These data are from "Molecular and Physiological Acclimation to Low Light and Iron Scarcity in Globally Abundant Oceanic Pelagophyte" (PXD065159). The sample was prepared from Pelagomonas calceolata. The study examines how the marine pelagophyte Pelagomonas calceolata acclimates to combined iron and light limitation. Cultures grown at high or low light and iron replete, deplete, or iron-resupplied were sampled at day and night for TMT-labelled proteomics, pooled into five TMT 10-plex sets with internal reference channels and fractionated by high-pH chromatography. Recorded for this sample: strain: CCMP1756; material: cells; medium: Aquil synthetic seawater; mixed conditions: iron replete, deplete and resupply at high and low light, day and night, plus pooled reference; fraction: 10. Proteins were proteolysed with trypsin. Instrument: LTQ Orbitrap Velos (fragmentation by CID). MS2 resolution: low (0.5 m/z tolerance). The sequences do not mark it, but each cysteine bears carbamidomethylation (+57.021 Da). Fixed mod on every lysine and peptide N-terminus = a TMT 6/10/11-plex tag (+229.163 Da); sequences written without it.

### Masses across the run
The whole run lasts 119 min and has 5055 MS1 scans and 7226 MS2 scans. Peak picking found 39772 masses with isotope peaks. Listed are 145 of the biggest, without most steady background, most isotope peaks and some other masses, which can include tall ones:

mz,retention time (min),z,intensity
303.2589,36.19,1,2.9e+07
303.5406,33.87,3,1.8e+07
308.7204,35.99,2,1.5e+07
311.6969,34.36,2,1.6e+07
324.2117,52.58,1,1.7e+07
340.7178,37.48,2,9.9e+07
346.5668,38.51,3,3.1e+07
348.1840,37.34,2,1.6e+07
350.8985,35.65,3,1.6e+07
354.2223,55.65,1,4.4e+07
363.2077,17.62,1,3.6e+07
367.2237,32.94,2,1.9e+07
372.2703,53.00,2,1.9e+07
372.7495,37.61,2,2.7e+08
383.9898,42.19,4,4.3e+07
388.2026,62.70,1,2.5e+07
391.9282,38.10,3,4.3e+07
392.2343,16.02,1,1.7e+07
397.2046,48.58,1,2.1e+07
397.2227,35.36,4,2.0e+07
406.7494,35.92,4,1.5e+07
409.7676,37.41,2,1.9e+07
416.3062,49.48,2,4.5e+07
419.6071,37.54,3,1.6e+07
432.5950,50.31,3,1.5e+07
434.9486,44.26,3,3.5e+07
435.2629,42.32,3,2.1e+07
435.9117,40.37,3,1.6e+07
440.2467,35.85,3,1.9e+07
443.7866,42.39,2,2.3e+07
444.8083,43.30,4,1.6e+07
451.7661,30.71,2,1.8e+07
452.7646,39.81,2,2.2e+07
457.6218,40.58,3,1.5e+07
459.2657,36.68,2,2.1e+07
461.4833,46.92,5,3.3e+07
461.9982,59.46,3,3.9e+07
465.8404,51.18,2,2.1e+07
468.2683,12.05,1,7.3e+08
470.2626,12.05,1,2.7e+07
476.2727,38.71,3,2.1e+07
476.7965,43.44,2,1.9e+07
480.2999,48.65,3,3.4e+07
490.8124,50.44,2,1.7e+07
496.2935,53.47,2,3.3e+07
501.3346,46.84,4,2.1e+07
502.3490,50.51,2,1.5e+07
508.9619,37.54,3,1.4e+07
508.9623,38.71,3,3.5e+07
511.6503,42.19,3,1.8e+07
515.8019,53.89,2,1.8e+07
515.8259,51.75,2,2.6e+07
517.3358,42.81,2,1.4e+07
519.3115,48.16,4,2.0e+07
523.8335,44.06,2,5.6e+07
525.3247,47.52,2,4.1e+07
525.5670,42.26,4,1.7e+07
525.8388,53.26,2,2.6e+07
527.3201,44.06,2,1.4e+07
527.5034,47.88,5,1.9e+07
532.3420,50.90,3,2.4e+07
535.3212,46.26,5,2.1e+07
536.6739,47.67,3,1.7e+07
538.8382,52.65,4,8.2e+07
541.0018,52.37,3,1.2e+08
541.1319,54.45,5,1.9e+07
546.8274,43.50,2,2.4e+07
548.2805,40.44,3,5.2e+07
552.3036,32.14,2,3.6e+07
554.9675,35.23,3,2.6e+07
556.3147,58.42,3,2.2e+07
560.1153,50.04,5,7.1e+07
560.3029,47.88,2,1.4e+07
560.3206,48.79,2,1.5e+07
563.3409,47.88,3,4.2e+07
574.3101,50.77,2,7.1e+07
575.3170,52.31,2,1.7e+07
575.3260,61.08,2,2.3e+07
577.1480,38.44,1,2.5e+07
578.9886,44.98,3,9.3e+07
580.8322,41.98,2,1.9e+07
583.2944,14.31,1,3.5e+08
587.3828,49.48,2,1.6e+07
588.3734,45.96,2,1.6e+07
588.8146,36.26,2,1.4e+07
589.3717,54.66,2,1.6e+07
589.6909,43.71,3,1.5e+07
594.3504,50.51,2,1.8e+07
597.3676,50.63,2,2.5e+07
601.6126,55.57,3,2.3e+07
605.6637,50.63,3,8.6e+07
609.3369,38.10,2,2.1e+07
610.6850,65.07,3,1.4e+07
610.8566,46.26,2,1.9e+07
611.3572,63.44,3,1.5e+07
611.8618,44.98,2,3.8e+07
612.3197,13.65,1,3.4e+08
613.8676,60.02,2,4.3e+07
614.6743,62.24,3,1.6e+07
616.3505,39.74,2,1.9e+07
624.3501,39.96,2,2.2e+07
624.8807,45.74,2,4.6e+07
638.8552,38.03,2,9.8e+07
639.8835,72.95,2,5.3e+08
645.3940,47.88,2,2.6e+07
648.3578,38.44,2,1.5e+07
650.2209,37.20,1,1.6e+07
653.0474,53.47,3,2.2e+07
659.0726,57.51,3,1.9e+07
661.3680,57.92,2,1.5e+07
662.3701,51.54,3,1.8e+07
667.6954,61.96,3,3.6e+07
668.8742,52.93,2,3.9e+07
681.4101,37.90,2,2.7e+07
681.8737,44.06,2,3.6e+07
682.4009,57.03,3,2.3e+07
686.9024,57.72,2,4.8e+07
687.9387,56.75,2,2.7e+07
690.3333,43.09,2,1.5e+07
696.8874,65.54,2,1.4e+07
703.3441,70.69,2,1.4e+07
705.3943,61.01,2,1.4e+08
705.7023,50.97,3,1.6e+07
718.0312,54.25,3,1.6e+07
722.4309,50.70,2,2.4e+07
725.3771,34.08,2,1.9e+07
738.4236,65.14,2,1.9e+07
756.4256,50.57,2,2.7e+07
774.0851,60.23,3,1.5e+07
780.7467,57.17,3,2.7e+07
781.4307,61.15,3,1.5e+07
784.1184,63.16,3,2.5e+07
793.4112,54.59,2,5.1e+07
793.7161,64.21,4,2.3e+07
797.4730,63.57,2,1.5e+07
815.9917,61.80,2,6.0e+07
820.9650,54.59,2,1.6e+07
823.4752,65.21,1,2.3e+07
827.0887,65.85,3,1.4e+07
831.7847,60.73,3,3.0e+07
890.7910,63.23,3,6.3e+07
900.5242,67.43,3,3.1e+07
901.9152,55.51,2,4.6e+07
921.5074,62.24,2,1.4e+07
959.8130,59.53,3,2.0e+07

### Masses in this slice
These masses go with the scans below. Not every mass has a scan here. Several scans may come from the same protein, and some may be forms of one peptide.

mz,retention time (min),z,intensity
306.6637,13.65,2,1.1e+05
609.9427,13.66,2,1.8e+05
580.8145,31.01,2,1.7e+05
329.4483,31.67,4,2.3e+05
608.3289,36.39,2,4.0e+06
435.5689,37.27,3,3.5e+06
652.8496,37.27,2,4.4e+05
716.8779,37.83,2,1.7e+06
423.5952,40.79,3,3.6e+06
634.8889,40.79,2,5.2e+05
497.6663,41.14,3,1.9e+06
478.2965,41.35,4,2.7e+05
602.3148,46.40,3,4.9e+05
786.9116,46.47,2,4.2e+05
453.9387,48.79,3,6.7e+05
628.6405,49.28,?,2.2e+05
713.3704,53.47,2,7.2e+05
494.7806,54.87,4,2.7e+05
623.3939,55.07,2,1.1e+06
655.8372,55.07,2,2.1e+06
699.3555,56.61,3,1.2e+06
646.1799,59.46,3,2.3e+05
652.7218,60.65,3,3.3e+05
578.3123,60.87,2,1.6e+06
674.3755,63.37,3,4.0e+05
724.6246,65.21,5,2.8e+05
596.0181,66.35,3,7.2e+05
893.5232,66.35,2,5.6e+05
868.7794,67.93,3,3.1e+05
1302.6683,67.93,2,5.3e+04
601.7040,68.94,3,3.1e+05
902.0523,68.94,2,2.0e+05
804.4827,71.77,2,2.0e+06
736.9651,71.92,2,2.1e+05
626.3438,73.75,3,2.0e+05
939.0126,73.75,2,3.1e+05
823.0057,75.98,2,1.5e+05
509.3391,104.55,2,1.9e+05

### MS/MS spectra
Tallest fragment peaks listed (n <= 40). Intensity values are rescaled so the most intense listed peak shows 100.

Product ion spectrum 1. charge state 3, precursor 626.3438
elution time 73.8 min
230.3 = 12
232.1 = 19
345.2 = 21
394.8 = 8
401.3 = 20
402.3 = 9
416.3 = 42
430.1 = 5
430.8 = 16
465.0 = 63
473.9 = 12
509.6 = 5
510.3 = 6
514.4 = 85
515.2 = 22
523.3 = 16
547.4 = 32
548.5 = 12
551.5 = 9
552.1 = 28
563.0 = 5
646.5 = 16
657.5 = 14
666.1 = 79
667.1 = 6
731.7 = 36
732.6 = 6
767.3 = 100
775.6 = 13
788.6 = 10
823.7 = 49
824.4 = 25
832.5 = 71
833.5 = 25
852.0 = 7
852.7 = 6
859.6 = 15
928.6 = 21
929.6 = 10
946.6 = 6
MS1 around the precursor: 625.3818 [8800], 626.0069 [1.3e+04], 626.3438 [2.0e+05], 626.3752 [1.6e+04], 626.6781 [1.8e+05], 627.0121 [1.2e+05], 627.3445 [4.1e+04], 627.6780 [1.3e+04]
Top hit: VLGSAMASVGEVMAIGR [99%]
Fragment ions:
m/z 767.3: b14++
m/z 514.4: b9-H2O++
m/z 666.1: b12++
m/z 832.5: y8+
m/z 465.0: b8-H2O++
m/z 823.7: b15++
m/z 416.3: y4+
m/z 731.7: b13++
m/z 547.4: y5+
m/z 552.1: b10++
m/z 833.5: y8+ M+1
m/z 928.6: b8-H2O+
m/z 345.2: y3+
m/z 232.1: y2+
m/z 523.3: b9++
m/z 646.5: y6+
m/z 859.6: b7+
m/z 657.5: b5+
m/z 775.6: y7+
m/z 473.9: b8++
m/z 548.5: y5+ M+1
m/z 788.6: b6+
m/z 929.6: b8-H2O+ M+1
m/z 852.0: b16++
m/z 946.6: b8+

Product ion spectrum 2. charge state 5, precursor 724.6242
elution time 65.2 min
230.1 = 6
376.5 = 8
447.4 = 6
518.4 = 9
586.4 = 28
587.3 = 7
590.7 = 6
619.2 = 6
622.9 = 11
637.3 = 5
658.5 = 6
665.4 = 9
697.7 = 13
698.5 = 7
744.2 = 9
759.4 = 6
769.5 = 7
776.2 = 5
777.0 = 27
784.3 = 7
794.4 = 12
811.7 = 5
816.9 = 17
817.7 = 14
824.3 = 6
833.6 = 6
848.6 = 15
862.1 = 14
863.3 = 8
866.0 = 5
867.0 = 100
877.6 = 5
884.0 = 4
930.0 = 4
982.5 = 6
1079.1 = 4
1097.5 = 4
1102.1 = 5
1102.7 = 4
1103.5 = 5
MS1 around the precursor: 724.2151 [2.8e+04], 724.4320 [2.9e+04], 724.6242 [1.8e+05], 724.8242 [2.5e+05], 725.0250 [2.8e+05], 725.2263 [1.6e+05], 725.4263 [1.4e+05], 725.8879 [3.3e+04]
Top hit: unassigned

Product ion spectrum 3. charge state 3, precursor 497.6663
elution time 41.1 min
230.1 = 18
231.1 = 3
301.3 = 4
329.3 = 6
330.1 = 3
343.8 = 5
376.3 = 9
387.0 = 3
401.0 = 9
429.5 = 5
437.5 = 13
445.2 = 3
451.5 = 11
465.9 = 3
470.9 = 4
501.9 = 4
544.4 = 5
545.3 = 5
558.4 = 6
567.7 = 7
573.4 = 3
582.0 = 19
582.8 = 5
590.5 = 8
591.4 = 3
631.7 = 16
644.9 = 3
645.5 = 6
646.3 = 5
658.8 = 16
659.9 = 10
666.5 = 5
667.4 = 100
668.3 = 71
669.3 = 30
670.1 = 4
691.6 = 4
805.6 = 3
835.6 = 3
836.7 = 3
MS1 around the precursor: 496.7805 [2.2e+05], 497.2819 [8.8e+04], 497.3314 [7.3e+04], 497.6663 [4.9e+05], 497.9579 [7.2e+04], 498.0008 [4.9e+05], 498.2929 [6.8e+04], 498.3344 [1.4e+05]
Top hit: VKNTTLK [99%]
Fragment ions:
m/z 582.0: y6++
m/z 451.5: b4++
m/z 376.3: y1+
m/z 401.0: b3++
m/z 590.5: y3+
m/z 329.3: b1+
m/z 558.4: b6++
m/z 343.8: b2++
m/z 301.3: a1+
m/z 501.9: b5++
m/z 691.6: y4+
m/z 591.4: y3+ M+1
m/z 805.6: y5+

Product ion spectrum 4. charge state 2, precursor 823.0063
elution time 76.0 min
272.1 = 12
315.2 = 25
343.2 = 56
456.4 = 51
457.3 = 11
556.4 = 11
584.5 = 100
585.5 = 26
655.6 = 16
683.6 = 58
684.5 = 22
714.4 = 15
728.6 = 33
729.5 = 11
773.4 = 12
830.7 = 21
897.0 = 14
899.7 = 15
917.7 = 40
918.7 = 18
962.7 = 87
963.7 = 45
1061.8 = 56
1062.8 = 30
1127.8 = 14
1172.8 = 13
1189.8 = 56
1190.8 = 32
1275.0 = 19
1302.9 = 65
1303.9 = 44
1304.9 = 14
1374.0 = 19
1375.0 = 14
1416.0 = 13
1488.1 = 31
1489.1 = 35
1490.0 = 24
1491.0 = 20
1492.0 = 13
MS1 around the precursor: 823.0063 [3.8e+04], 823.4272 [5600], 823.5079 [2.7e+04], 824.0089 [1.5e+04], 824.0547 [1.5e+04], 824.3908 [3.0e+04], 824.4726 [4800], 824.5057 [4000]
Top hit: LLQVFSPLFVPR [99%]
Fragment ions:
m/z 584.5: b3+
m/z 962.7: y8+
m/z 1302.9: y11+
m/z 683.6: b4+
m/z 343.2: b1+
m/z 1061.8: y9+
m/z 1189.8: y10+
m/z 456.4: b2+
m/z 963.7: y8+ M+1
m/z 1303.9: y11+ M+1
m/z 917.7: b6+
m/z 728.6: y6+
m/z 1190.8: y10+ M+1
m/z 1062.8: y9+ M+1
m/z 585.5: b3+ M+1
m/z 684.5: b4+ M+1
m/z 830.7: b5+
m/z 1374.0: b10+
m/z 1275.0: b9+
m/z 918.7: b6+ M+1
m/z 655.6: a4+
m/z 899.7: b6-H2O+
m/z 1375.0: b10+ M+1
m/z 1127.8: b8+
m/z 1172.8: y10-NH3+
m/z 272.1: y2+
m/z 556.4: a3+
m/z 457.3: b2+ M+1
m/z 729.5: y6+ M+1

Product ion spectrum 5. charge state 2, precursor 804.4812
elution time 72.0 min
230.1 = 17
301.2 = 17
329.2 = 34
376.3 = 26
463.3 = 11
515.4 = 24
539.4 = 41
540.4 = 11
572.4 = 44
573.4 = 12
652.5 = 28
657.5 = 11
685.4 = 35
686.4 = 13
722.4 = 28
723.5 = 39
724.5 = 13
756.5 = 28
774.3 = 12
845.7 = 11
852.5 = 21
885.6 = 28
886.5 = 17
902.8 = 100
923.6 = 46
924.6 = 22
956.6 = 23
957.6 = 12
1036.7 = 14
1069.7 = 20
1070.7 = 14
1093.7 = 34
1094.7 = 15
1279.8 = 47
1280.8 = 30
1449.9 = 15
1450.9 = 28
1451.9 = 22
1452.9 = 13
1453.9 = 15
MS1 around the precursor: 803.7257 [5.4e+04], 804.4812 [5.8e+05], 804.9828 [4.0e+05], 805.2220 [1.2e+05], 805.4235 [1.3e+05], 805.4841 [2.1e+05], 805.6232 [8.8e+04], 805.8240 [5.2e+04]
Top hit: VWGIAEALYK [99%]
Fragment ions:
m/z 1279.8: y9+
m/z 923.6: y6+
m/z 572.4: b3+
m/z 539.4: y2+
m/z 723.5: y4+
m/z 685.4: b4+
m/z 329.2: b1+
m/z 1093.7: y8+
m/z 1280.8: y9+ M+1
m/z 652.5: y3+
m/z 885.6: b6+
m/z 756.5: b5+
m/z 376.3: y1+
m/z 515.4: b2+
m/z 956.6: b7+
m/z 924.6: y6+ M+1
m/z 852.5: y5+
m/z 1069.7: b8+
m/z 301.2: a1+
m/z 886.5: b6+ M+1
m/z 1094.7: y8+ M+1
m/z 1070.7: b8+ M+1
m/z 1036.7: y7+
m/z 724.5: y4+ M+1
m/z 686.4: b4+ M+1
m/z 957.6: b7+ M+1
m/z 573.4: b3+ M+1
m/z 540.4: y2+ M+1
m/z 657.5: a4+

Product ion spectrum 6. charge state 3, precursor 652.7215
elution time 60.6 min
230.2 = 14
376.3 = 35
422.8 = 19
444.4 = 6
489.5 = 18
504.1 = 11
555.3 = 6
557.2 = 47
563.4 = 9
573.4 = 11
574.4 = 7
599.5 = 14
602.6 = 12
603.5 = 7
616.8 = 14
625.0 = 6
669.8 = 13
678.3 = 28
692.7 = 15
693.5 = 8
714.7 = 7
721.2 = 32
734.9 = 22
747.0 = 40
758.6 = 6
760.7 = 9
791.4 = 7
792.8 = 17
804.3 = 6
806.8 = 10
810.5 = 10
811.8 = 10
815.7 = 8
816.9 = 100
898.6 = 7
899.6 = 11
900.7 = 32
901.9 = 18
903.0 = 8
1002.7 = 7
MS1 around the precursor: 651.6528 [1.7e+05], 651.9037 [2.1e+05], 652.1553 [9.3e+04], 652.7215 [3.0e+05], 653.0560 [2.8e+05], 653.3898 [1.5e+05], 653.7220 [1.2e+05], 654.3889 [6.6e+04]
Top hit: DIDRDAPLASALIK [99%]
Fragment ions:
m/z 557.2: y9++
m/z 376.3: y1+
m/z 678.3: b11++
m/z 422.8: b5++
m/z 489.5: y2+
m/z 692.7: y11++
m/z 602.6: y3+
m/z 573.4: b3+
m/z 806.8: y13++
m/z 760.7: y5+
m/z 563.4: b8++
m/z 898.6: b6-NH3+
m/z 791.4: b13++

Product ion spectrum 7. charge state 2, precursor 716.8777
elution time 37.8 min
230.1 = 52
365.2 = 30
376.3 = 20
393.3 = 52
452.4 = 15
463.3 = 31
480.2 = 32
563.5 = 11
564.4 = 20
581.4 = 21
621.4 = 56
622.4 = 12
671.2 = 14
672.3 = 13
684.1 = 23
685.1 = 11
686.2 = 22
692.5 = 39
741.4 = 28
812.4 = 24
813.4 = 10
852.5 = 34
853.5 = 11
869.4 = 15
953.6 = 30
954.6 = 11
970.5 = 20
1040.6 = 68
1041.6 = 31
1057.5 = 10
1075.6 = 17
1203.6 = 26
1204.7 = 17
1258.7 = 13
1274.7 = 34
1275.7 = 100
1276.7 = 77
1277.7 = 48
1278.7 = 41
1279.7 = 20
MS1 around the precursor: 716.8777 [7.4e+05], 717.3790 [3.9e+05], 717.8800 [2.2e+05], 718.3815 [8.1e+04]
Top hit: YSTCAGTSK [99%]
Fragment ions:
m/z 1040.6: y8+
m/z 621.4: y4+
m/z 393.3: b1+
m/z 692.5: y5+
m/z 852.5: y6+
m/z 480.2: b2+
m/z 1041.6: y8+ M+1
m/z 463.3: y2+
m/z 953.6: y7+
m/z 365.2: a1+
m/z 741.4: b4+
m/z 812.4: b5+
m/z 581.4: b3+
m/z 376.3: y1+
m/z 970.5: b7+
m/z 564.4: y3+
m/z 452.4: a2+
m/z 869.4: b6+
m/z 622.4: y4+ M+1
m/z 563.5: b3-H2O+
m/z 853.5: y6+ M+1
m/z 954.6: y7+ M+1
m/z 1057.5: b8+
m/z 813.4: b5+ M+1

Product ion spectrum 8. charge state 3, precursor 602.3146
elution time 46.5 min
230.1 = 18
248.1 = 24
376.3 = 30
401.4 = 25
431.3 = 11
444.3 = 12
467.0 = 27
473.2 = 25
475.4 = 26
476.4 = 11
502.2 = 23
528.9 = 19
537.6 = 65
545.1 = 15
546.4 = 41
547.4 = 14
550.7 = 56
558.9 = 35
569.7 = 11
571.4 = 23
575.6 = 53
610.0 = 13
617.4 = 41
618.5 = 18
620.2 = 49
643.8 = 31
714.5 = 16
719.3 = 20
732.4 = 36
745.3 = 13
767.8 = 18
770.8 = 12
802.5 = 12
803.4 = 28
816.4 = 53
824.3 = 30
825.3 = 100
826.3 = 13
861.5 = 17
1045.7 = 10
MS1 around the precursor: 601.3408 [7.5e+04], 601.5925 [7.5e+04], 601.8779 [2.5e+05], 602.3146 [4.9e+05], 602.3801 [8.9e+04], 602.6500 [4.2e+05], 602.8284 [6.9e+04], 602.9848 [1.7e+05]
Top hit: SAGGDDEAAAISSLRR [99%]
Fragment ions:
m/z 537.6: y10++
m/z 617.4: b5+
m/z 732.4: b6+
m/z 467.0: b8++
m/z 473.2: y9++
m/z 502.2: b4+ or b9++
m/z 861.5: b7+
m/z 714.5: y6-NH3+ or b6-H2O+
m/z 745.3: y15++
m/z 444.3: y3+
m/z 802.5: y7+

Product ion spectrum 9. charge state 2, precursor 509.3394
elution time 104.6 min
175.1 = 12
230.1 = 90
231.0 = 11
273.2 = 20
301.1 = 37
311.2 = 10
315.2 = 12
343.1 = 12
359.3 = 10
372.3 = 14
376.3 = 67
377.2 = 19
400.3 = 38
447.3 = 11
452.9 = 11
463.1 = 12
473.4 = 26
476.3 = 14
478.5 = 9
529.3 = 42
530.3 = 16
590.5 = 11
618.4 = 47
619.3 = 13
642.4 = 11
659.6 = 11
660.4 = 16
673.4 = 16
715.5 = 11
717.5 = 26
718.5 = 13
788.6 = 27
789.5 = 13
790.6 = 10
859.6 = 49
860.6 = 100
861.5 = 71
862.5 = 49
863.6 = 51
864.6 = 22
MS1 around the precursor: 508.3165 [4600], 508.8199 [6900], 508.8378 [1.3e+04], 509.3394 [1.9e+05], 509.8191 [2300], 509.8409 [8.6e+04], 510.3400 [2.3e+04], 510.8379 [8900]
Top hit: unassigned

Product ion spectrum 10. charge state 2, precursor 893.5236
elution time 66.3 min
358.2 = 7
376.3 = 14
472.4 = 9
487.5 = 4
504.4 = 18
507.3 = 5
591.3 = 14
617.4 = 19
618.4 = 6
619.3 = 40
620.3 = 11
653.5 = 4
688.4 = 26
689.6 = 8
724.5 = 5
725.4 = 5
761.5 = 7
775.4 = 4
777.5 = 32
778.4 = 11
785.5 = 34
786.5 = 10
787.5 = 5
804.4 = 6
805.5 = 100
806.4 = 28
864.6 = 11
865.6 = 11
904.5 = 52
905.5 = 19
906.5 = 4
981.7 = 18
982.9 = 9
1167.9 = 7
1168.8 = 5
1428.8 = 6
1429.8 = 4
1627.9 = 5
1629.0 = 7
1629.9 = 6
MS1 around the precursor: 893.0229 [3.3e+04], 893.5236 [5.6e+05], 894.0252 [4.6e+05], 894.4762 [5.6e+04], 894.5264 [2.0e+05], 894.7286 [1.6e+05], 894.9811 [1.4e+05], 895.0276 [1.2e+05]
Top hit: QGGFWVPPALQK [99%]
Fragment ions:
m/z 805.5: b5+
m/z 904.5: b6+
m/z 619.3: b4+
m/z 785.5: y5+
m/z 777.5: a5+
m/z 806.4: b5+ M+1
m/z 688.4: y4+
m/z 905.5: b6+ M+1
m/z 617.4: y3+
m/z 981.7: y7+
m/z 504.4: y2+
m/z 376.3: y1+
m/z 591.3: a4+
m/z 865.6: y6-NH3+
m/z 620.3: b4+ M+1
m/z 864.6: y6-H2O+
m/z 786.5: y5+ M+1
m/z 472.4: b3+
m/z 689.6: y4+ M+1
m/z 358.2: b1+
m/z 1167.9: y8+
m/z 618.4: y3+ M+1
m/z 1428.8: y11+
m/z 1168.8: y8+ M+1
m/z 1429.8: y11+ M+1
m/z 487.5: y2-NH3+

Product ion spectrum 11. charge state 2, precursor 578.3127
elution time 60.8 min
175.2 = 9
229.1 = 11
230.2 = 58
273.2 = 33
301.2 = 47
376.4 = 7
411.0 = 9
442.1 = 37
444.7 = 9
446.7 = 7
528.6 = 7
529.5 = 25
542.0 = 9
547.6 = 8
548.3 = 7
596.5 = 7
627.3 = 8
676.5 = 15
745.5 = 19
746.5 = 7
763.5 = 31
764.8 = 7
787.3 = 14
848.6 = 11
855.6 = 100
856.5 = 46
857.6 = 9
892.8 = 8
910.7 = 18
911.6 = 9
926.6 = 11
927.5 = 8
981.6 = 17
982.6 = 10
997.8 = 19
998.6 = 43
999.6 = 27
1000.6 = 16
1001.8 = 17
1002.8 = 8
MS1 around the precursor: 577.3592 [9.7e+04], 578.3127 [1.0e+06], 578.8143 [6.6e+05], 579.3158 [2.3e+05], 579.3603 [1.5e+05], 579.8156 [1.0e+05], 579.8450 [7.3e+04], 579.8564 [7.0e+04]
Top hit: APMFSFAR [99%]
Fragment ions:
m/z 855.6: y7+
m/z 301.2: b1+
m/z 856.5: y7+ M+1
m/z 273.2: a1+
m/z 763.5: b5+
m/z 529.5: b3+
m/z 745.5: b5-H2O+
m/z 910.7: b6+
m/z 981.6: b7+
m/z 676.5: b4+
m/z 229.1: y2-NH3+
m/z 982.6: b7+ M+1
m/z 911.6: b6+ M+1
m/z 175.2: y1+
m/z 627.3: y5+
m/z 746.5: b5-H2O+ M+1
m/z 376.4: y3-NH3+

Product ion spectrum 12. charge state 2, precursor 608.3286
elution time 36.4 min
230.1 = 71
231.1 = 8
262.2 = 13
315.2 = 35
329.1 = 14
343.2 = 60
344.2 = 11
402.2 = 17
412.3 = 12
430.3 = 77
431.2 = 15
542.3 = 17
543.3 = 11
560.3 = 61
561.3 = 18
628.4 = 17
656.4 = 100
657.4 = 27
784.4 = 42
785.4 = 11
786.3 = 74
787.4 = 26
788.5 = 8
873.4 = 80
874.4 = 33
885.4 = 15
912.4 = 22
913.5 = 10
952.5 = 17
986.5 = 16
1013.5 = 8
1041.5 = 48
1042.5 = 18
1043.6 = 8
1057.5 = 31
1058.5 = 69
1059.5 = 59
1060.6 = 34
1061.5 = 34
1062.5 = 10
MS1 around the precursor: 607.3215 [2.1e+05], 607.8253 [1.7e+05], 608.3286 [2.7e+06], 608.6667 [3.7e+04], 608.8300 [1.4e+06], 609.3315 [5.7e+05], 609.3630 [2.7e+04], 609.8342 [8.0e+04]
Top hit: LSPEQQER [99%]
Fragment ions:
m/z 656.4: b4+
m/z 873.4: y7+
m/z 430.3: b2+
m/z 786.3: y6+
m/z 560.3: y4+
m/z 343.2: b1+
m/z 1041.5: b7+
m/z 784.4: b5+
m/z 315.2: a1+
m/z 874.4: y7+ M+1
m/z 657.4: b4+ M+1
m/z 787.4: y6+ M+1
m/z 912.4: b6+
m/z 561.3: y4+ M+1
m/z 1042.5: b7+ M+1
m/z 628.4: a4+
m/z 402.2: a2+
m/z 542.3: y4-H2O+
m/z 431.2: b2+ M+1
m/z 412.3: b2-H2O+
m/z 785.4: b5+ M+1
m/z 913.5: b6+ M+1
m/z 1013.5: a7+

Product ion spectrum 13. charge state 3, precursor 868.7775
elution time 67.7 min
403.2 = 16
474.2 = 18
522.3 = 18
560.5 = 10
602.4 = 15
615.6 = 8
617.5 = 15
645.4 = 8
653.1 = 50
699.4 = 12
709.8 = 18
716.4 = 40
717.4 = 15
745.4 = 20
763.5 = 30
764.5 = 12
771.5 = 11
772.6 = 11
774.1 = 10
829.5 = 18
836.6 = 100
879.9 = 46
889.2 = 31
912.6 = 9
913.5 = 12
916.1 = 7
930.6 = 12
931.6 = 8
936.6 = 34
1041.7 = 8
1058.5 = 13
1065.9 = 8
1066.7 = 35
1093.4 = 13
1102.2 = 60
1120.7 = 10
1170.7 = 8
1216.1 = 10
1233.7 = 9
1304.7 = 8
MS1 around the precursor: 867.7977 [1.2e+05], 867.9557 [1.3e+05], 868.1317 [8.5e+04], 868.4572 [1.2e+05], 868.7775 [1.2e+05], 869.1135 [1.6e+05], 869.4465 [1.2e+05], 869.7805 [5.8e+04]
Top hit: YEPGSPPYLALEQTLNQANNR [99%]
Fragment ions:
m/z 653.1: b10++
m/z 716.4: y6+
m/z 763.5: b5+
m/z 745.4: b5-H2O+
m/z 829.5: y7+
m/z 709.8: b11++
m/z 522.3: b2+
m/z 474.2: y4+
m/z 403.2: y3+
m/z 617.5: b9++
m/z 602.4: y5+
m/z 717.4: y6+ M+1
m/z 1058.5: y9+
m/z 699.4: y6-NH3+
m/z 930.6: y8+
m/z 913.5: y8-NH3+
m/z 764.5: b5+ M+1
m/z 1216.1: b20++
m/z 774.1: b12++
m/z 1120.7: b8+
m/z 1233.7: b9+
m/z 912.6: y16-H2O++ or y8-H2O+
m/z 1170.7: y10-NH3+
m/z 1041.7: y9-NH3+
m/z 1304.7: b10+
m/z 931.6: y8+ M+1

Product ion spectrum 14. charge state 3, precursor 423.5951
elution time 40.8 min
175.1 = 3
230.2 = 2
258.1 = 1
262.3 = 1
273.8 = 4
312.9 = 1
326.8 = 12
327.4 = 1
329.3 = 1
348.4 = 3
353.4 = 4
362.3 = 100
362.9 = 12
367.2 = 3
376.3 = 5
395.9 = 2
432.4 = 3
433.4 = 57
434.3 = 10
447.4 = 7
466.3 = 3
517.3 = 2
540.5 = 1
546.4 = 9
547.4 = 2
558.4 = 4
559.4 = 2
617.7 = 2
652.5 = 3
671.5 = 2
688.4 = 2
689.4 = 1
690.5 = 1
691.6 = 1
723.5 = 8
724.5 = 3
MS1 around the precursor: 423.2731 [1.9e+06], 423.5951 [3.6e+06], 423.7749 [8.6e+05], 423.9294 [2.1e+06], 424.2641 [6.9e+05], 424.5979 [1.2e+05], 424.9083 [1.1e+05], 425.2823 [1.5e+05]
Top hit: HVQELGK [95%]
Fragment ions:
m/z 362.3: b4++
m/z 433.4: y2+
m/z 434.3: y2+ M+1
m/z 546.4: y3+
m/z 723.5: b4+
m/z 447.4: b6++
m/z 376.3: y1+
m/z 273.8: y3++
m/z 353.4: b4-H2O++
m/z 724.5: b4+ M+1
m/z 367.2: b1+
m/z 466.3: b2+
m/z 547.4: y3+ M+1

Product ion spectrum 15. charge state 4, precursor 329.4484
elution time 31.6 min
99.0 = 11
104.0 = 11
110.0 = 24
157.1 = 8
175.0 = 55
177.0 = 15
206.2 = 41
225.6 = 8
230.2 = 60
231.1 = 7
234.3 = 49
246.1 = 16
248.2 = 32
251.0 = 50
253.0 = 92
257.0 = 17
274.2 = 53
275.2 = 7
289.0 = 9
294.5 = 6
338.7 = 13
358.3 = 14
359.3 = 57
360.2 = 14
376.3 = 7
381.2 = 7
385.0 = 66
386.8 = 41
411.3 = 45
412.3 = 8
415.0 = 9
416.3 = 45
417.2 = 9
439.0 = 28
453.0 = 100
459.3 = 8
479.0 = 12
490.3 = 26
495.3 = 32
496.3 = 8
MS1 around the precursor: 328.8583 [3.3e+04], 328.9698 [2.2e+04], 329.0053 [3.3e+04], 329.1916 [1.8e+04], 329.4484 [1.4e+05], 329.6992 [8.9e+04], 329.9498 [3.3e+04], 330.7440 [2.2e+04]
Top hit: EGMKHVR [99%]
Fragment ions:
m/z 453.0: b4++
m/z 385.0: y4++
m/z 359.3: b1+
m/z 175.0: y1+
m/z 274.2: y2+
m/z 411.3: y3+
m/z 416.3: b2+
m/z 110.0: immonium H
m/z 360.2: b1+ M+1
m/z 479.0: y6++
m/z 104.0: immonium M
m/z 417.2: b2+ M+1
m/z 412.3: y3+ M+1
m/z 157.1: y1-H2O+

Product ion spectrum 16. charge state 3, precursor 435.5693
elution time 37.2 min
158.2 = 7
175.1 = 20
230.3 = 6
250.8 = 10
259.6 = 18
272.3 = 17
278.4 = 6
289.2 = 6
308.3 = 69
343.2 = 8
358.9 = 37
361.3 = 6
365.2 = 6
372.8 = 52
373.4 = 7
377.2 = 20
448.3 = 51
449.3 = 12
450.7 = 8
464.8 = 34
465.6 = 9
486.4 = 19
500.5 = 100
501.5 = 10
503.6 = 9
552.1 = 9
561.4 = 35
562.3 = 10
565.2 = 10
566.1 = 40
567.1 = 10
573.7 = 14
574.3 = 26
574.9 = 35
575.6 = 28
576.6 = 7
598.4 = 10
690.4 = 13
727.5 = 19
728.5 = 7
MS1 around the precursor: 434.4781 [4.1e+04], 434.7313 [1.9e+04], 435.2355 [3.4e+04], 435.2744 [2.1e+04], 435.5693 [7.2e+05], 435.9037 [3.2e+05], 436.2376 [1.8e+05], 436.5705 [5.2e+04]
Top hit: NRDEIAAMR [99%]
Fragment ions:
m/z 500.5: b7++
m/z 308.3: b3++
m/z 372.8: b4++
m/z 448.3: y4+
m/z 566.1: b8++
m/z 561.4: y5+
m/z 464.8: b6++
m/z 377.2: y3+
m/z 175.1: y1+
m/z 727.5: b4-NH3+
m/z 690.4: y6+
m/z 449.3: y4+ M+1
m/z 598.4: b3-NH3+
m/z 562.3: y5+ M+1
m/z 250.8: b2++
m/z 728.5: b4-NH3+ M+1
m/z 158.2: y1-NH3+
m/z 289.2: y2-NH3+

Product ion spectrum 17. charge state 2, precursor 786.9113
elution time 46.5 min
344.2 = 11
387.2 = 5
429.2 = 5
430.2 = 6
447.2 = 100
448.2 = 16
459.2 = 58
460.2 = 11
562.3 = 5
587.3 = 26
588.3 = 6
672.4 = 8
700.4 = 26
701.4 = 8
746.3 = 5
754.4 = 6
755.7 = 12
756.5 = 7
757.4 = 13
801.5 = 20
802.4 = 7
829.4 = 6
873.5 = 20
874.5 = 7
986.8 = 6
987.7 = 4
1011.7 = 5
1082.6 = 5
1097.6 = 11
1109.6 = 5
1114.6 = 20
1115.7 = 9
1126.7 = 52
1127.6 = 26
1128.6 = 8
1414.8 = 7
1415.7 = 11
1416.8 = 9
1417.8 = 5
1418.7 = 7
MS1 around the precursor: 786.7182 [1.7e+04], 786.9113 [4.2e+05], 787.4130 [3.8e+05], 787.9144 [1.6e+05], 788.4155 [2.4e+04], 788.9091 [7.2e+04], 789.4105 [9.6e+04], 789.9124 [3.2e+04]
Top hit: NDQITPLDGTGGR [99%]
Fragment ions:
m/z 447.2: y5+
m/z 459.2: b2+
m/z 1126.7: b8+
m/z 700.4: b4+
m/z 1127.6: b8+ M+1
m/z 587.3: b3+
m/z 801.5: b5+
m/z 873.5: y9+
m/z 1114.6: y11+
m/z 448.2: y5+ M+1
m/z 1097.6: y11-NH3+
m/z 460.2: b2+ M+1
m/z 344.2: b1+
m/z 1115.7: y11+ M+1
m/z 672.4: a4+
m/z 701.4: b4+ M+1
m/z 874.5: y9+ M+1
m/z 802.4: b5+ M+1
m/z 430.2: y5-NH3+
m/z 754.4: y8-H2O+
m/z 588.3: b3+ M+1
m/z 429.2: y5-H2O+
m/z 1109.6: b8-NH3+
m/z 562.3: y6+
m/z 1011.7: b7+

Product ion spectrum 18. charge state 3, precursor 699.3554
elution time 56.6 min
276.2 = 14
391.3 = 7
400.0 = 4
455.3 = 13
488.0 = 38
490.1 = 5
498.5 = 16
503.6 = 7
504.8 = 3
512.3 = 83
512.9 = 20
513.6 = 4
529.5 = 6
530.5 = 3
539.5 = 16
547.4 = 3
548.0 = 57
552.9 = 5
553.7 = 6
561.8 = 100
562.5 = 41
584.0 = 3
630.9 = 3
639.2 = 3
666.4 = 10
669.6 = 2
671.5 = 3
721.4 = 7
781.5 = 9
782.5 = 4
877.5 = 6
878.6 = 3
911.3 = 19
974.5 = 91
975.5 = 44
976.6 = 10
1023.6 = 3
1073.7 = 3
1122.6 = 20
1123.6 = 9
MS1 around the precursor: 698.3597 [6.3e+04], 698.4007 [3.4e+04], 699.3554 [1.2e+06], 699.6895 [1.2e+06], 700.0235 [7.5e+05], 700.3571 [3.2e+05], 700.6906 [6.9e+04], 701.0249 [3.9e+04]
Top hit: WLHDQNVPGVCGIDTR [99%]
Fragment ions:
m/z 561.8: b7++
m/z 974.5: y9+
m/z 512.3: b6++
m/z 975.5: y9+ M+1
m/z 488.0: y9++
m/z 1122.6: b7+
m/z 911.3: b14++
m/z 276.2: y2+
m/z 455.3: b5++
m/z 666.4: b3+
m/z 1123.6: b7+ M+1
m/z 781.5: b4+
m/z 721.4: y6+
m/z 391.3: y3+
m/z 529.5: b2+
m/z 877.5: y8+
m/z 782.5: b4+ M+1
m/z 1023.6: b6+
m/z 1073.7: y10+
m/z 878.6: y8+ M+1

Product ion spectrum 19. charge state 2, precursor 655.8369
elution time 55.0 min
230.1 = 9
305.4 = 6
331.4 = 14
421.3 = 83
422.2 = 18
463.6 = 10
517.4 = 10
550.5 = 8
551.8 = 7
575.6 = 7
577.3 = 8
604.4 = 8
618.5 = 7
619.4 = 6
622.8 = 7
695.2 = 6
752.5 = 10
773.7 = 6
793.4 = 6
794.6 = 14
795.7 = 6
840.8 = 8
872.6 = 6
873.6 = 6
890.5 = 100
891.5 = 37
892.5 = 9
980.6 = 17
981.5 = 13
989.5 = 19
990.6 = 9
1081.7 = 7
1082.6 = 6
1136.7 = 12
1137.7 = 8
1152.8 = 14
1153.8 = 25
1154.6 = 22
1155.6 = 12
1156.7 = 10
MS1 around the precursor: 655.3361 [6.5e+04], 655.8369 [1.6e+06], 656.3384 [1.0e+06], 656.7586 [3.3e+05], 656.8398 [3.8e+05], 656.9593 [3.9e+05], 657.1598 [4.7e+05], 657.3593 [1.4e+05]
Top hit: TWSNGDVFR [99%]
Fragment ions:
m/z 890.5: b6+
m/z 421.3: y3+
m/z 891.5: b6+ M+1
m/z 989.5: b7+
m/z 422.2: y3+ M+1
m/z 980.6: y8+
m/z 794.6: y7+
m/z 331.4: b1+
m/z 981.5: y8+ M+1
m/z 1136.7: b8+
m/z 517.4: b2+
m/z 990.6: b7+ M+1
m/z 1137.7: b8+ M+1
m/z 604.4: b3+
m/z 873.6: b6-NH3+
m/z 872.6: b6-H2O+
m/z 305.4: y2-NH3+
m/z 795.7: y7+ M+1

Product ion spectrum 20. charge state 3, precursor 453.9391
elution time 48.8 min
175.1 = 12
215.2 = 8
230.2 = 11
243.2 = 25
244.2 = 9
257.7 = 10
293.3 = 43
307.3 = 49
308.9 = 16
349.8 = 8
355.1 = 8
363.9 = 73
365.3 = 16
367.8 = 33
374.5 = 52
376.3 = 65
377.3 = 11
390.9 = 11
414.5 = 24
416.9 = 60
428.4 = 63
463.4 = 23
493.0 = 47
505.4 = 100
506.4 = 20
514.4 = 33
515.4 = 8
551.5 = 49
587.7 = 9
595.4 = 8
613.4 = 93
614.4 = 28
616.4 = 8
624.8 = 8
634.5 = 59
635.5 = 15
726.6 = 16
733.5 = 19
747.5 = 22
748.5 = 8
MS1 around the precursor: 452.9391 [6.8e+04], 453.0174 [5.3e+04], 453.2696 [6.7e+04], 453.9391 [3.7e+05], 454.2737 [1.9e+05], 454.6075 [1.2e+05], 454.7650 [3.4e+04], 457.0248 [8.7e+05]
Top hit: HFVLEEK [98%]
Fragment ions:
m/z 505.4: y2+
m/z 613.4: b3+
m/z 363.9: b4++
m/z 376.3: y1+
m/z 428.4: b5++
m/z 634.5: y3+
m/z 374.5: y4++
m/z 307.3: b3++
m/z 493.0: b6++
m/z 514.4: b2+
m/z 614.4: b3+ M+1
m/z 747.5: y4+
m/z 506.4: y2+ M+1
m/z 365.3: y4-H2O++
m/z 726.6: b4+
m/z 635.5: y3+ M+1
m/z 377.3: y1+ M+1
m/z 257.7: b2++
m/z 748.5: y4+ M+1
m/z 595.4: b3-H2O+
m/z 616.4: y3-H2O+
m/z 515.4: b2+ M+1
m/z 355.1: b4-H2O++

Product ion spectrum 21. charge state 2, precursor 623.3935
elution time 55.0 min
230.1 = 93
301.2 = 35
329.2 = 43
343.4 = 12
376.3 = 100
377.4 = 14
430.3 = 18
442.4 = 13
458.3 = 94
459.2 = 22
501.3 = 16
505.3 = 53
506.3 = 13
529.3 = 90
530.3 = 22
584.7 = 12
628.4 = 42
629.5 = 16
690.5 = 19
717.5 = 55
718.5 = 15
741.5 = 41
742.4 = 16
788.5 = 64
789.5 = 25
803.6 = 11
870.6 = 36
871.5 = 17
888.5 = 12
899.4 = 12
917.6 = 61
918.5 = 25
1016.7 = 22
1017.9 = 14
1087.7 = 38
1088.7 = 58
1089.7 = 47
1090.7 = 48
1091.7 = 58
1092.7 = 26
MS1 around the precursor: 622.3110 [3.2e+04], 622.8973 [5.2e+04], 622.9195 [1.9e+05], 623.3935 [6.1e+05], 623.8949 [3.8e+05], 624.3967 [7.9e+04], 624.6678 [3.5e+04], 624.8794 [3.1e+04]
Top hit: VEAVLEK [99%]
Fragment ions:
m/z 376.3: y1+
m/z 458.3: b2+
m/z 529.3: b3+
m/z 788.5: y5+
m/z 917.6: y6+
m/z 717.5: y4+
m/z 505.3: y2+
m/z 329.2: b1+
m/z 628.4: b4+
m/z 741.5: b5+
m/z 870.6: b6+
m/z 301.2: a1+
m/z 918.5: y6+ M+1
m/z 789.5: y5+ M+1
m/z 530.3: b3+ M+1
m/z 459.2: b2+ M+1
m/z 430.3: a2+
m/z 871.5: b6+ M+1
m/z 501.3: a3+
m/z 742.4: b5+ M+1
m/z 629.5: b4+ M+1
m/z 718.5: y4+ M+1
m/z 377.4: y1+ M+1
m/z 506.3: y2+ M+1

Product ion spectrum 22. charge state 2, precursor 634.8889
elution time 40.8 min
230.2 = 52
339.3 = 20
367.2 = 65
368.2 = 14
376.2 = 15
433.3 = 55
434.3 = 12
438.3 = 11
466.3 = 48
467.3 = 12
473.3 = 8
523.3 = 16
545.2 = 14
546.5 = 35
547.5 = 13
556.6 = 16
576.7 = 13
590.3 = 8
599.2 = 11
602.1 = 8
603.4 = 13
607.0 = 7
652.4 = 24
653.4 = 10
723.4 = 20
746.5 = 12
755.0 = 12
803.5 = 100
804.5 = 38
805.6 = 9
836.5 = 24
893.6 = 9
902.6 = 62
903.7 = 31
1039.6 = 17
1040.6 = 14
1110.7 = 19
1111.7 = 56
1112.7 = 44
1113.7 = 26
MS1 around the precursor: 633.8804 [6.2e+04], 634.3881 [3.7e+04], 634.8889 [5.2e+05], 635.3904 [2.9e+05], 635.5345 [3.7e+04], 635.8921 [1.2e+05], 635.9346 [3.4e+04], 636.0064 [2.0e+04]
The same neutral mass as scan 14, at another charge and at about the same time. Shared peaks include scan 14's b1+, b2+, b4+, y1+, y2+ and y3+.
Top hit: HVQELGK [98%]
Fragment ions:
m/z 803.5: y5+
m/z 367.2: b1+
m/z 902.6: y6+
m/z 433.3: y2+
m/z 466.3: b2+
m/z 804.5: y5+ M+1
m/z 546.5: y3+
m/z 903.7: y6+ M+1
m/z 836.5: b5+
m/z 723.4: b4+
m/z 339.3: a1+
m/z 376.2: y1+
m/z 368.2: b1+ M+1
m/z 547.5: y3+ M+1
m/z 434.3: y2+ M+1
m/z 467.3: b2+ M+1
m/z 438.3: a2+
m/z 893.6: b6+

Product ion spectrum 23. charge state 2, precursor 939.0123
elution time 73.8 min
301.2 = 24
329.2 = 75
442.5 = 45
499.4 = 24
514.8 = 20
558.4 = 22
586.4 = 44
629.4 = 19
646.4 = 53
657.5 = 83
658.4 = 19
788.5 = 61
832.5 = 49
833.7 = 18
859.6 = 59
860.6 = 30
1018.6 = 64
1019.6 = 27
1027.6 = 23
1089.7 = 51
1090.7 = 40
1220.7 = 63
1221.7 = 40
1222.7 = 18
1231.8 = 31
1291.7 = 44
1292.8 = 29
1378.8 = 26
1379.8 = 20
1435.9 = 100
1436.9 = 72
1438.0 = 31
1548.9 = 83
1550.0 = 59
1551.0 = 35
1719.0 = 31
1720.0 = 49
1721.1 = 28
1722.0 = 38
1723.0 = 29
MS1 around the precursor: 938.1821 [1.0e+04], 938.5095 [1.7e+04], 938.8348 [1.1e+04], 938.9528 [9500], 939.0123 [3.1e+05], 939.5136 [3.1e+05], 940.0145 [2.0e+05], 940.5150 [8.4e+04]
The same neutral mass as scan 1, at another charge and at about the same time. The peaks in common include scan 1's b5+, b6+, b7+, y6+ and y8+.
Top hit: VLGSAMASVGEVMAIGR [99%]
Fragment ions:
m/z 1435.9: y15+
m/z 657.5: b5+
m/z 1548.9: y16+
m/z 329.2: b1+
m/z 1436.9: y15+ M+1
m/z 1018.6: y10+
m/z 1220.7: y12+
m/z 788.5: b6+
m/z 1550.0: y16+ M+1
m/z 859.6: b7+
m/z 646.4: y6+
m/z 1089.7: y11+
m/z 832.5: y8+
m/z 442.5: b2+
m/z 1291.7: y13+
m/z 586.4: b4+
m/z 1090.7: y11+ M+1
m/z 1221.7: y12+ M+1
m/z 1231.8: b11+
m/z 860.6: b7+ M+1
m/z 1292.8: y13+ M+1
m/z 1019.6: y10+ M+1
m/z 1378.8: y14+
m/z 499.4: b3+
m/z 1027.6: b9-H2O+
m/z 558.4: a4+
m/z 1379.8: y14+ M+1
m/z 629.4: y6-NH3+ or a5+
m/z 658.4: b5+ M+1
m/z 833.7: y8+ M+1

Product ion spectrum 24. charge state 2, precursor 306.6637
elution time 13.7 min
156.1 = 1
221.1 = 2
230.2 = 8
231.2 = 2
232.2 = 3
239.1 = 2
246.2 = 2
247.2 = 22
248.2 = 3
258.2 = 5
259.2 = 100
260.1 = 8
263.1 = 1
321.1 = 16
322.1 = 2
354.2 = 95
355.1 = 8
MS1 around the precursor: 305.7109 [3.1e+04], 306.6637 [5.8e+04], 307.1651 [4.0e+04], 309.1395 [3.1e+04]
Top hit: no confident match

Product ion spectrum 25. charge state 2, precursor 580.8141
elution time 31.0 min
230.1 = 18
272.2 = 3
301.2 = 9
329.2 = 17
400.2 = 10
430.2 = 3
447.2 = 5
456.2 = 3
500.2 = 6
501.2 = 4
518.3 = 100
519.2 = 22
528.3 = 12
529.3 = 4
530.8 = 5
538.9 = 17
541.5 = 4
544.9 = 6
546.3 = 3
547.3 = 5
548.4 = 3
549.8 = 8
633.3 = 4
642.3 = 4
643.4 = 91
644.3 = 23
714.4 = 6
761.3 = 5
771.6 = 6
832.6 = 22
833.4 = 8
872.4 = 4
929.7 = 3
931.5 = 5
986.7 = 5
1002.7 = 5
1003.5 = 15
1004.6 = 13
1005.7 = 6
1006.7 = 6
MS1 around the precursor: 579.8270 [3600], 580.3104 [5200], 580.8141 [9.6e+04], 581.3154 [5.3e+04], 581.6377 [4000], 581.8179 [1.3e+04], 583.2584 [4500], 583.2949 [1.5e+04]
Top hit: VAQDAGTGGR [99%]
Fragment ions:
m/z 518.3: y6+
m/z 643.4: b4+
m/z 644.3: b4+ M+1
m/z 519.2: y6+ M+1
m/z 832.6: y9+
m/z 329.2: b1+
m/z 528.3: b3+
m/z 400.2: b2+
m/z 301.2: a1+
m/z 833.4: y9+ M+1
m/z 714.4: b5+
m/z 761.3: y8+
m/z 447.2: y5+
m/z 529.3: b3+ M+1
m/z 633.3: y7+
m/z 872.4: b7+
m/z 272.2: y3-NH3+
m/z 430.2: y5-NH3+

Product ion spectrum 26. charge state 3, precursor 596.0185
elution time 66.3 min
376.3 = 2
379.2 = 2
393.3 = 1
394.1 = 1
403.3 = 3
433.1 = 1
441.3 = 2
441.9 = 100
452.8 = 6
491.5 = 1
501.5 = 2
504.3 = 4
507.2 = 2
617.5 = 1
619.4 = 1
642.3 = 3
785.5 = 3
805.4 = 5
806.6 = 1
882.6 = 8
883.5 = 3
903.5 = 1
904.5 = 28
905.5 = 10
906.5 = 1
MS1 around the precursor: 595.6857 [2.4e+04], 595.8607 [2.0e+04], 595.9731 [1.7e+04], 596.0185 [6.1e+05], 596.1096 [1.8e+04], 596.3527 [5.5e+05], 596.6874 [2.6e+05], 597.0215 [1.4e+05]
Same neutral mass as scan 10, in a different charge state and at about the same time. Recurring here: scan 10's b4+, b5+, b6+, y1+, y2+ and y5+.
Top hit: QGGFWVPPALQK [99%]
Fragment ions:
m/z 441.9: y6++
m/z 904.5: b6+
m/z 905.5: b6+ M+1
m/z 882.6: y6+
m/z 452.8: b6++
m/z 805.4: b5+
m/z 504.3: y2+
m/z 785.5: y5+
m/z 883.5: y6+ M+1
m/z 403.3: b5++
m/z 376.3: y1+
m/z 501.5: b7++
m/z 806.6: b5+ M+1
m/z 619.4: b4+

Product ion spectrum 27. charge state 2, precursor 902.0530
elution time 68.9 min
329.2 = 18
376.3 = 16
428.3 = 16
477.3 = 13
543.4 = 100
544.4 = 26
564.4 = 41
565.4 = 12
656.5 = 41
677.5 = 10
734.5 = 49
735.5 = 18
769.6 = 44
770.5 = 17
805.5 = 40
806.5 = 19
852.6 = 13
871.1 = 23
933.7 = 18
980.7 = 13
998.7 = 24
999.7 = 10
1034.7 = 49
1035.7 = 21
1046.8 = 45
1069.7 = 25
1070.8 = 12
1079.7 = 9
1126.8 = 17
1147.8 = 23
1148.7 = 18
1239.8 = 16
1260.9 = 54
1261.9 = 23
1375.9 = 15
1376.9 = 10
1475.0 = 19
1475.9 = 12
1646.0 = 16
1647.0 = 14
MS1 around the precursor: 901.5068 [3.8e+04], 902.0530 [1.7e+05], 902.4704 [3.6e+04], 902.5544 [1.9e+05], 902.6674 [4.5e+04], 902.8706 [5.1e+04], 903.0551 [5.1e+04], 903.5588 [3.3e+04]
Top hit: VVDLLTQAGISTK [99%]
Fragment ions:
m/z 543.4: b3+
m/z 1260.9: y10+
m/z 1034.7: y8+
m/z 734.5: y5+
m/z 769.6: b5+
m/z 656.5: b4+
m/z 564.4: y3+
m/z 805.5: y6+
m/z 544.4: b3+ M+1
m/z 1069.7: b8+
m/z 998.7: b7+
m/z 1147.8: y9+
m/z 1261.9: y10+ M+1
m/z 1035.7: y8+ M+1
m/z 806.5: y6+ M+1
m/z 1475.0: y12+
m/z 329.2: b1+
m/z 1148.7: y9+ M+1
m/z 933.7: y7+
m/z 735.5: y5+ M+1
m/z 770.5: b5+ M+1
m/z 1126.8: b9+
m/z 1239.8: b10+
m/z 376.3: y1+
m/z 428.3: b2+
m/z 1375.9: y11+
m/z 477.3: y2+
m/z 980.7: b7-H2O+
m/z 852.6: b6-H2O+
m/z 1070.8: b8+ M+1
m/z 1475.9: y12+ M+1
m/z 565.4: y3+ M+1
m/z 999.7: b7+ M+1
m/z 1376.9: y11+ M+1
m/z 677.5: y4+

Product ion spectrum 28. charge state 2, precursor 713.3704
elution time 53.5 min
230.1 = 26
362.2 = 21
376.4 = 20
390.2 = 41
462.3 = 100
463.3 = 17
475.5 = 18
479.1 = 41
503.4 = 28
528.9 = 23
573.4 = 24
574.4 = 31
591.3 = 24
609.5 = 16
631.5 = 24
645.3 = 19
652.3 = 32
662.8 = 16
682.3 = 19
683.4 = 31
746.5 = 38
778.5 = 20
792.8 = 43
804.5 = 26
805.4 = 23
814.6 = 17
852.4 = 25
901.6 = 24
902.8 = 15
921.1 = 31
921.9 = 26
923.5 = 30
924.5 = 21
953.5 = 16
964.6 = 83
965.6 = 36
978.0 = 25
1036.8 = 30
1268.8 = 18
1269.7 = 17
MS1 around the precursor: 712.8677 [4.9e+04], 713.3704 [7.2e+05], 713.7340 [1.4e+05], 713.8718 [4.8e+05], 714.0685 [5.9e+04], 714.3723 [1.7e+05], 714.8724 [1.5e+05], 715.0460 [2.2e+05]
Top hit: CIAGFADSTVR [99%]
Fragment ions:
m/z 462.3: y4+
m/z 964.6: b7+
m/z 390.2: b1+
m/z 965.6: b7+ M+1
m/z 574.4: b3+
m/z 923.5: y9+
m/z 1036.8: y10+
m/z 503.4: b2+
m/z 852.4: y8+
m/z 631.5: b4+
m/z 362.2: a1+
m/z 924.5: y9+ M+1
m/z 778.5: b5+
m/z 463.3: y4+ M+1

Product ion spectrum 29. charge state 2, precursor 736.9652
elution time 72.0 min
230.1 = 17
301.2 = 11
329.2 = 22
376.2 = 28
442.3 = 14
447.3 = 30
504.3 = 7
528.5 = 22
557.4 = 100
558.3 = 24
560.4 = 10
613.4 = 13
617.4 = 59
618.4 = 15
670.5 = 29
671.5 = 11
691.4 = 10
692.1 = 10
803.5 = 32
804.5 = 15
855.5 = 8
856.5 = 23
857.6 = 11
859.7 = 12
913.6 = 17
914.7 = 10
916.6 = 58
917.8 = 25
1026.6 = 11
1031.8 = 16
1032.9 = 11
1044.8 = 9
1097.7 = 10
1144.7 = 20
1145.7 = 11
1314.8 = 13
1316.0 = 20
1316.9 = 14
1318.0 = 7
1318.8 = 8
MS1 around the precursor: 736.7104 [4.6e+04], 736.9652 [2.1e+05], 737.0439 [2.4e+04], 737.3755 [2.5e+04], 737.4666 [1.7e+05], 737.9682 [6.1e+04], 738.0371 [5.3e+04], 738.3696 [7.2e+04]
Top hit: VIDLWGIAK [99%]
Fragment ions:
m/z 557.4: b3+
m/z 617.4: y4+
m/z 916.6: y6+
m/z 803.5: y5+
m/z 447.3: y2+
m/z 670.5: b4+
m/z 376.2: y1+
m/z 917.8: y6+ M+1
m/z 558.3: b3+ M+1
m/z 856.5: b5+
m/z 329.2: b1+
m/z 1144.7: y8+
m/z 913.6: b6+
m/z 1031.8: y7+
m/z 618.4: y4+ M+1
m/z 804.5: y5+ M+1
m/z 442.3: b2+
m/z 1032.9: y7+ M+1
m/z 1026.6: b7+
m/z 301.2: a1+
m/z 1145.7: y8+ M+1
m/z 671.5: b4+ M+1
m/z 857.6: b5+ M+1
m/z 560.4: y3+
m/z 1097.7: b8+
m/z 914.7: b6+ M+1

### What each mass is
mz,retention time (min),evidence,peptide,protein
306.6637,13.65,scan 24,unlabelled,-
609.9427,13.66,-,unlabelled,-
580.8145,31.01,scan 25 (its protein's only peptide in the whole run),VAQDAGTGGR,Rad50/SbcC-type AAA domain-containing protein (A0A8J2S5K6) (rests on one peptide)
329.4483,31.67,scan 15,EGMKHVR,Pyruvate dehydrogenase E1 component subunit alpha (A0A8J2SEA3)
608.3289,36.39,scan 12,LSPEQQER,Malate dehydrogenase (A0A8J2WZ72)
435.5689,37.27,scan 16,NRDEIAAMR,Pyruvate dehydrogenase E1 component subunit alpha (A0A8J2SEA3)
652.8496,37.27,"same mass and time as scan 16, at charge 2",NRDEIAAMR,Pyruvate dehydrogenase E1 component subunit alpha (A0A8J2SEA3)
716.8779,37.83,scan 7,YSTCAGTSK,Uncharacterized protein (A0A7S4E3X7)
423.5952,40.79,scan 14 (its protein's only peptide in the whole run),HVQELGK,RNA polymerase sigma-70 domain-containing protein (A0A8J2WY00) (rests on one peptide)
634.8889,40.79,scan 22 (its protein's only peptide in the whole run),HVQELGK,RNA polymerase sigma-70 domain-containing protein (A0A8J2WY00) (rests on one peptide)
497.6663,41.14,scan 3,VKNTTLK,(d)CMP kinase (A0A8J2WW18)
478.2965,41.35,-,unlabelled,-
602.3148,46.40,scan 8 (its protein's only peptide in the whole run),SAGGDDEAAAISSLRR,Rab-GAP TBC domain-containing protein (A0A7S4ECQ7) (rests on one peptide)
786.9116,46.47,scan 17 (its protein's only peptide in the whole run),NDQITPLDGTGGR,AB hydrolase-1 domain-containing protein (A0A8J2WSM8) (rests on one peptide)
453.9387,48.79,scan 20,HFVLEEK,glycine--tRNA ligase (A0A8J2WNC0)
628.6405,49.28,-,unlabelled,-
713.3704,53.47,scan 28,CIAGFADSTVR,TFIID subunit TAF5 NTD2 domain-containing protein (A0A8J2SGI8)
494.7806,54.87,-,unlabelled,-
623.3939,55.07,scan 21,VEAVLEK,Carbamoyl phosphate synthase arginine-specific large chain (A0A8J2SHG6)
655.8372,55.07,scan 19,TWSNGDVFR,(d)CMP kinase (A0A8J2WW18)
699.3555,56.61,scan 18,WLHDQNVPGVCGIDTR,Carbamoyl phosphate synthase arginine-specific large chain (A0A8J2SHG6)
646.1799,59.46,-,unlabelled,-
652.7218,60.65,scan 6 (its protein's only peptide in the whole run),DIDRDAPLASALIK,Uncharacterized protein (A0A7S4E694) (rests on one peptide)
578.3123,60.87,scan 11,APMFSFAR,Carbamoyl phosphate synthase arginine-specific large chain (A0A8J2SHG6)
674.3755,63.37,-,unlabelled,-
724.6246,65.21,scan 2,unlabelled,-
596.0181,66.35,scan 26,QGGFWVPPALQK,Malate dehydrogenase (A0A8J2WZ72)
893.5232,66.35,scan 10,QGGFWVPPALQK,Malate dehydrogenase (A0A8J2WZ72)
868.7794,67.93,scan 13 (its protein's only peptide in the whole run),YEPGSPPYLALEQTLNQANNR,Photosystem I reaction center subunit III (A0A7S4A0R8) (rests on one peptide)
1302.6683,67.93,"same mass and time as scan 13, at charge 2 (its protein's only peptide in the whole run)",YEPGSPPYLALEQTLNQANNR,Photosystem I reaction center subunit III (A0A7S4A0R8) (rests on one peptide)
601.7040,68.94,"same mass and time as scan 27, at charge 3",VVDLLTQAGISTK,glycine--tRNA ligase (A0A8J2WNC0)
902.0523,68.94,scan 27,VVDLLTQAGISTK,glycine--tRNA ligase (A0A8J2WNC0)
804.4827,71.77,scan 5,VWGIAEALYK,Carbamoyl phosphate synthase arginine-specific large chain (A0A8J2SHG6)
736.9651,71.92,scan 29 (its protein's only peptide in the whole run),VIDLWGIAK,acetate--CoA ligase (A0A7S4E436) (rests on one peptide)
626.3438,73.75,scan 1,VLGSAMASVGEVMAIGR,Carbamoyl phosphate synthase arginine-specific large chain (A0A8J2SHG6)
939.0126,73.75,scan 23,VLGSAMASVGEVMAIGR,Carbamoyl phosphate synthase arginine-specific large chain (A0A8J2SHG6)
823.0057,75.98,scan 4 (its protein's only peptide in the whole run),LLQVFSPLFVPR,Uncharacterized protein (A0A8J2SN89) (rests on one peptide)
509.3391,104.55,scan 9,unlabelled,-

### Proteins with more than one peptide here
- Scans 1, 5, 11, 18, 21 and 23: 5 peptides of Carbamoyl phosphate synthase arginine-specific large chain (PECAL_2P09950, A0A8J2SHG6). These scans cover residues 169-184, 544-550, 840-856, 901-910 and 1395-1402 of its 1601 residues.
- Scans 3 and 19: 2 peptides of (d)CMP kinase (PECAL_3P05860, A0A8J2WW18). These scans cover residues 143-151 and 210-216 of its 323 residues.
- Scans 10, 12 and 26: 2 peptides of Malate dehydrogenase (PECAL_4P06640, A0A8J2WZ72). These scans cover residues 383-394 and 404-411 of its 419 residues.
- Scans 15 and 16: 2 peptides of Pyruvate dehydrogenase E1 component subunit alpha (PECAL_1P24060, A0A8J2SEA3). These scans cover residues 260-266 and 299-307 of its 390 residues.
- Scans 20 and 27: 2 peptides of glycine--tRNA ligase (PECAL_4P13450, A0A8J2WNC0). These scans cover residues 143-149 and 605-617 of its 726 residues.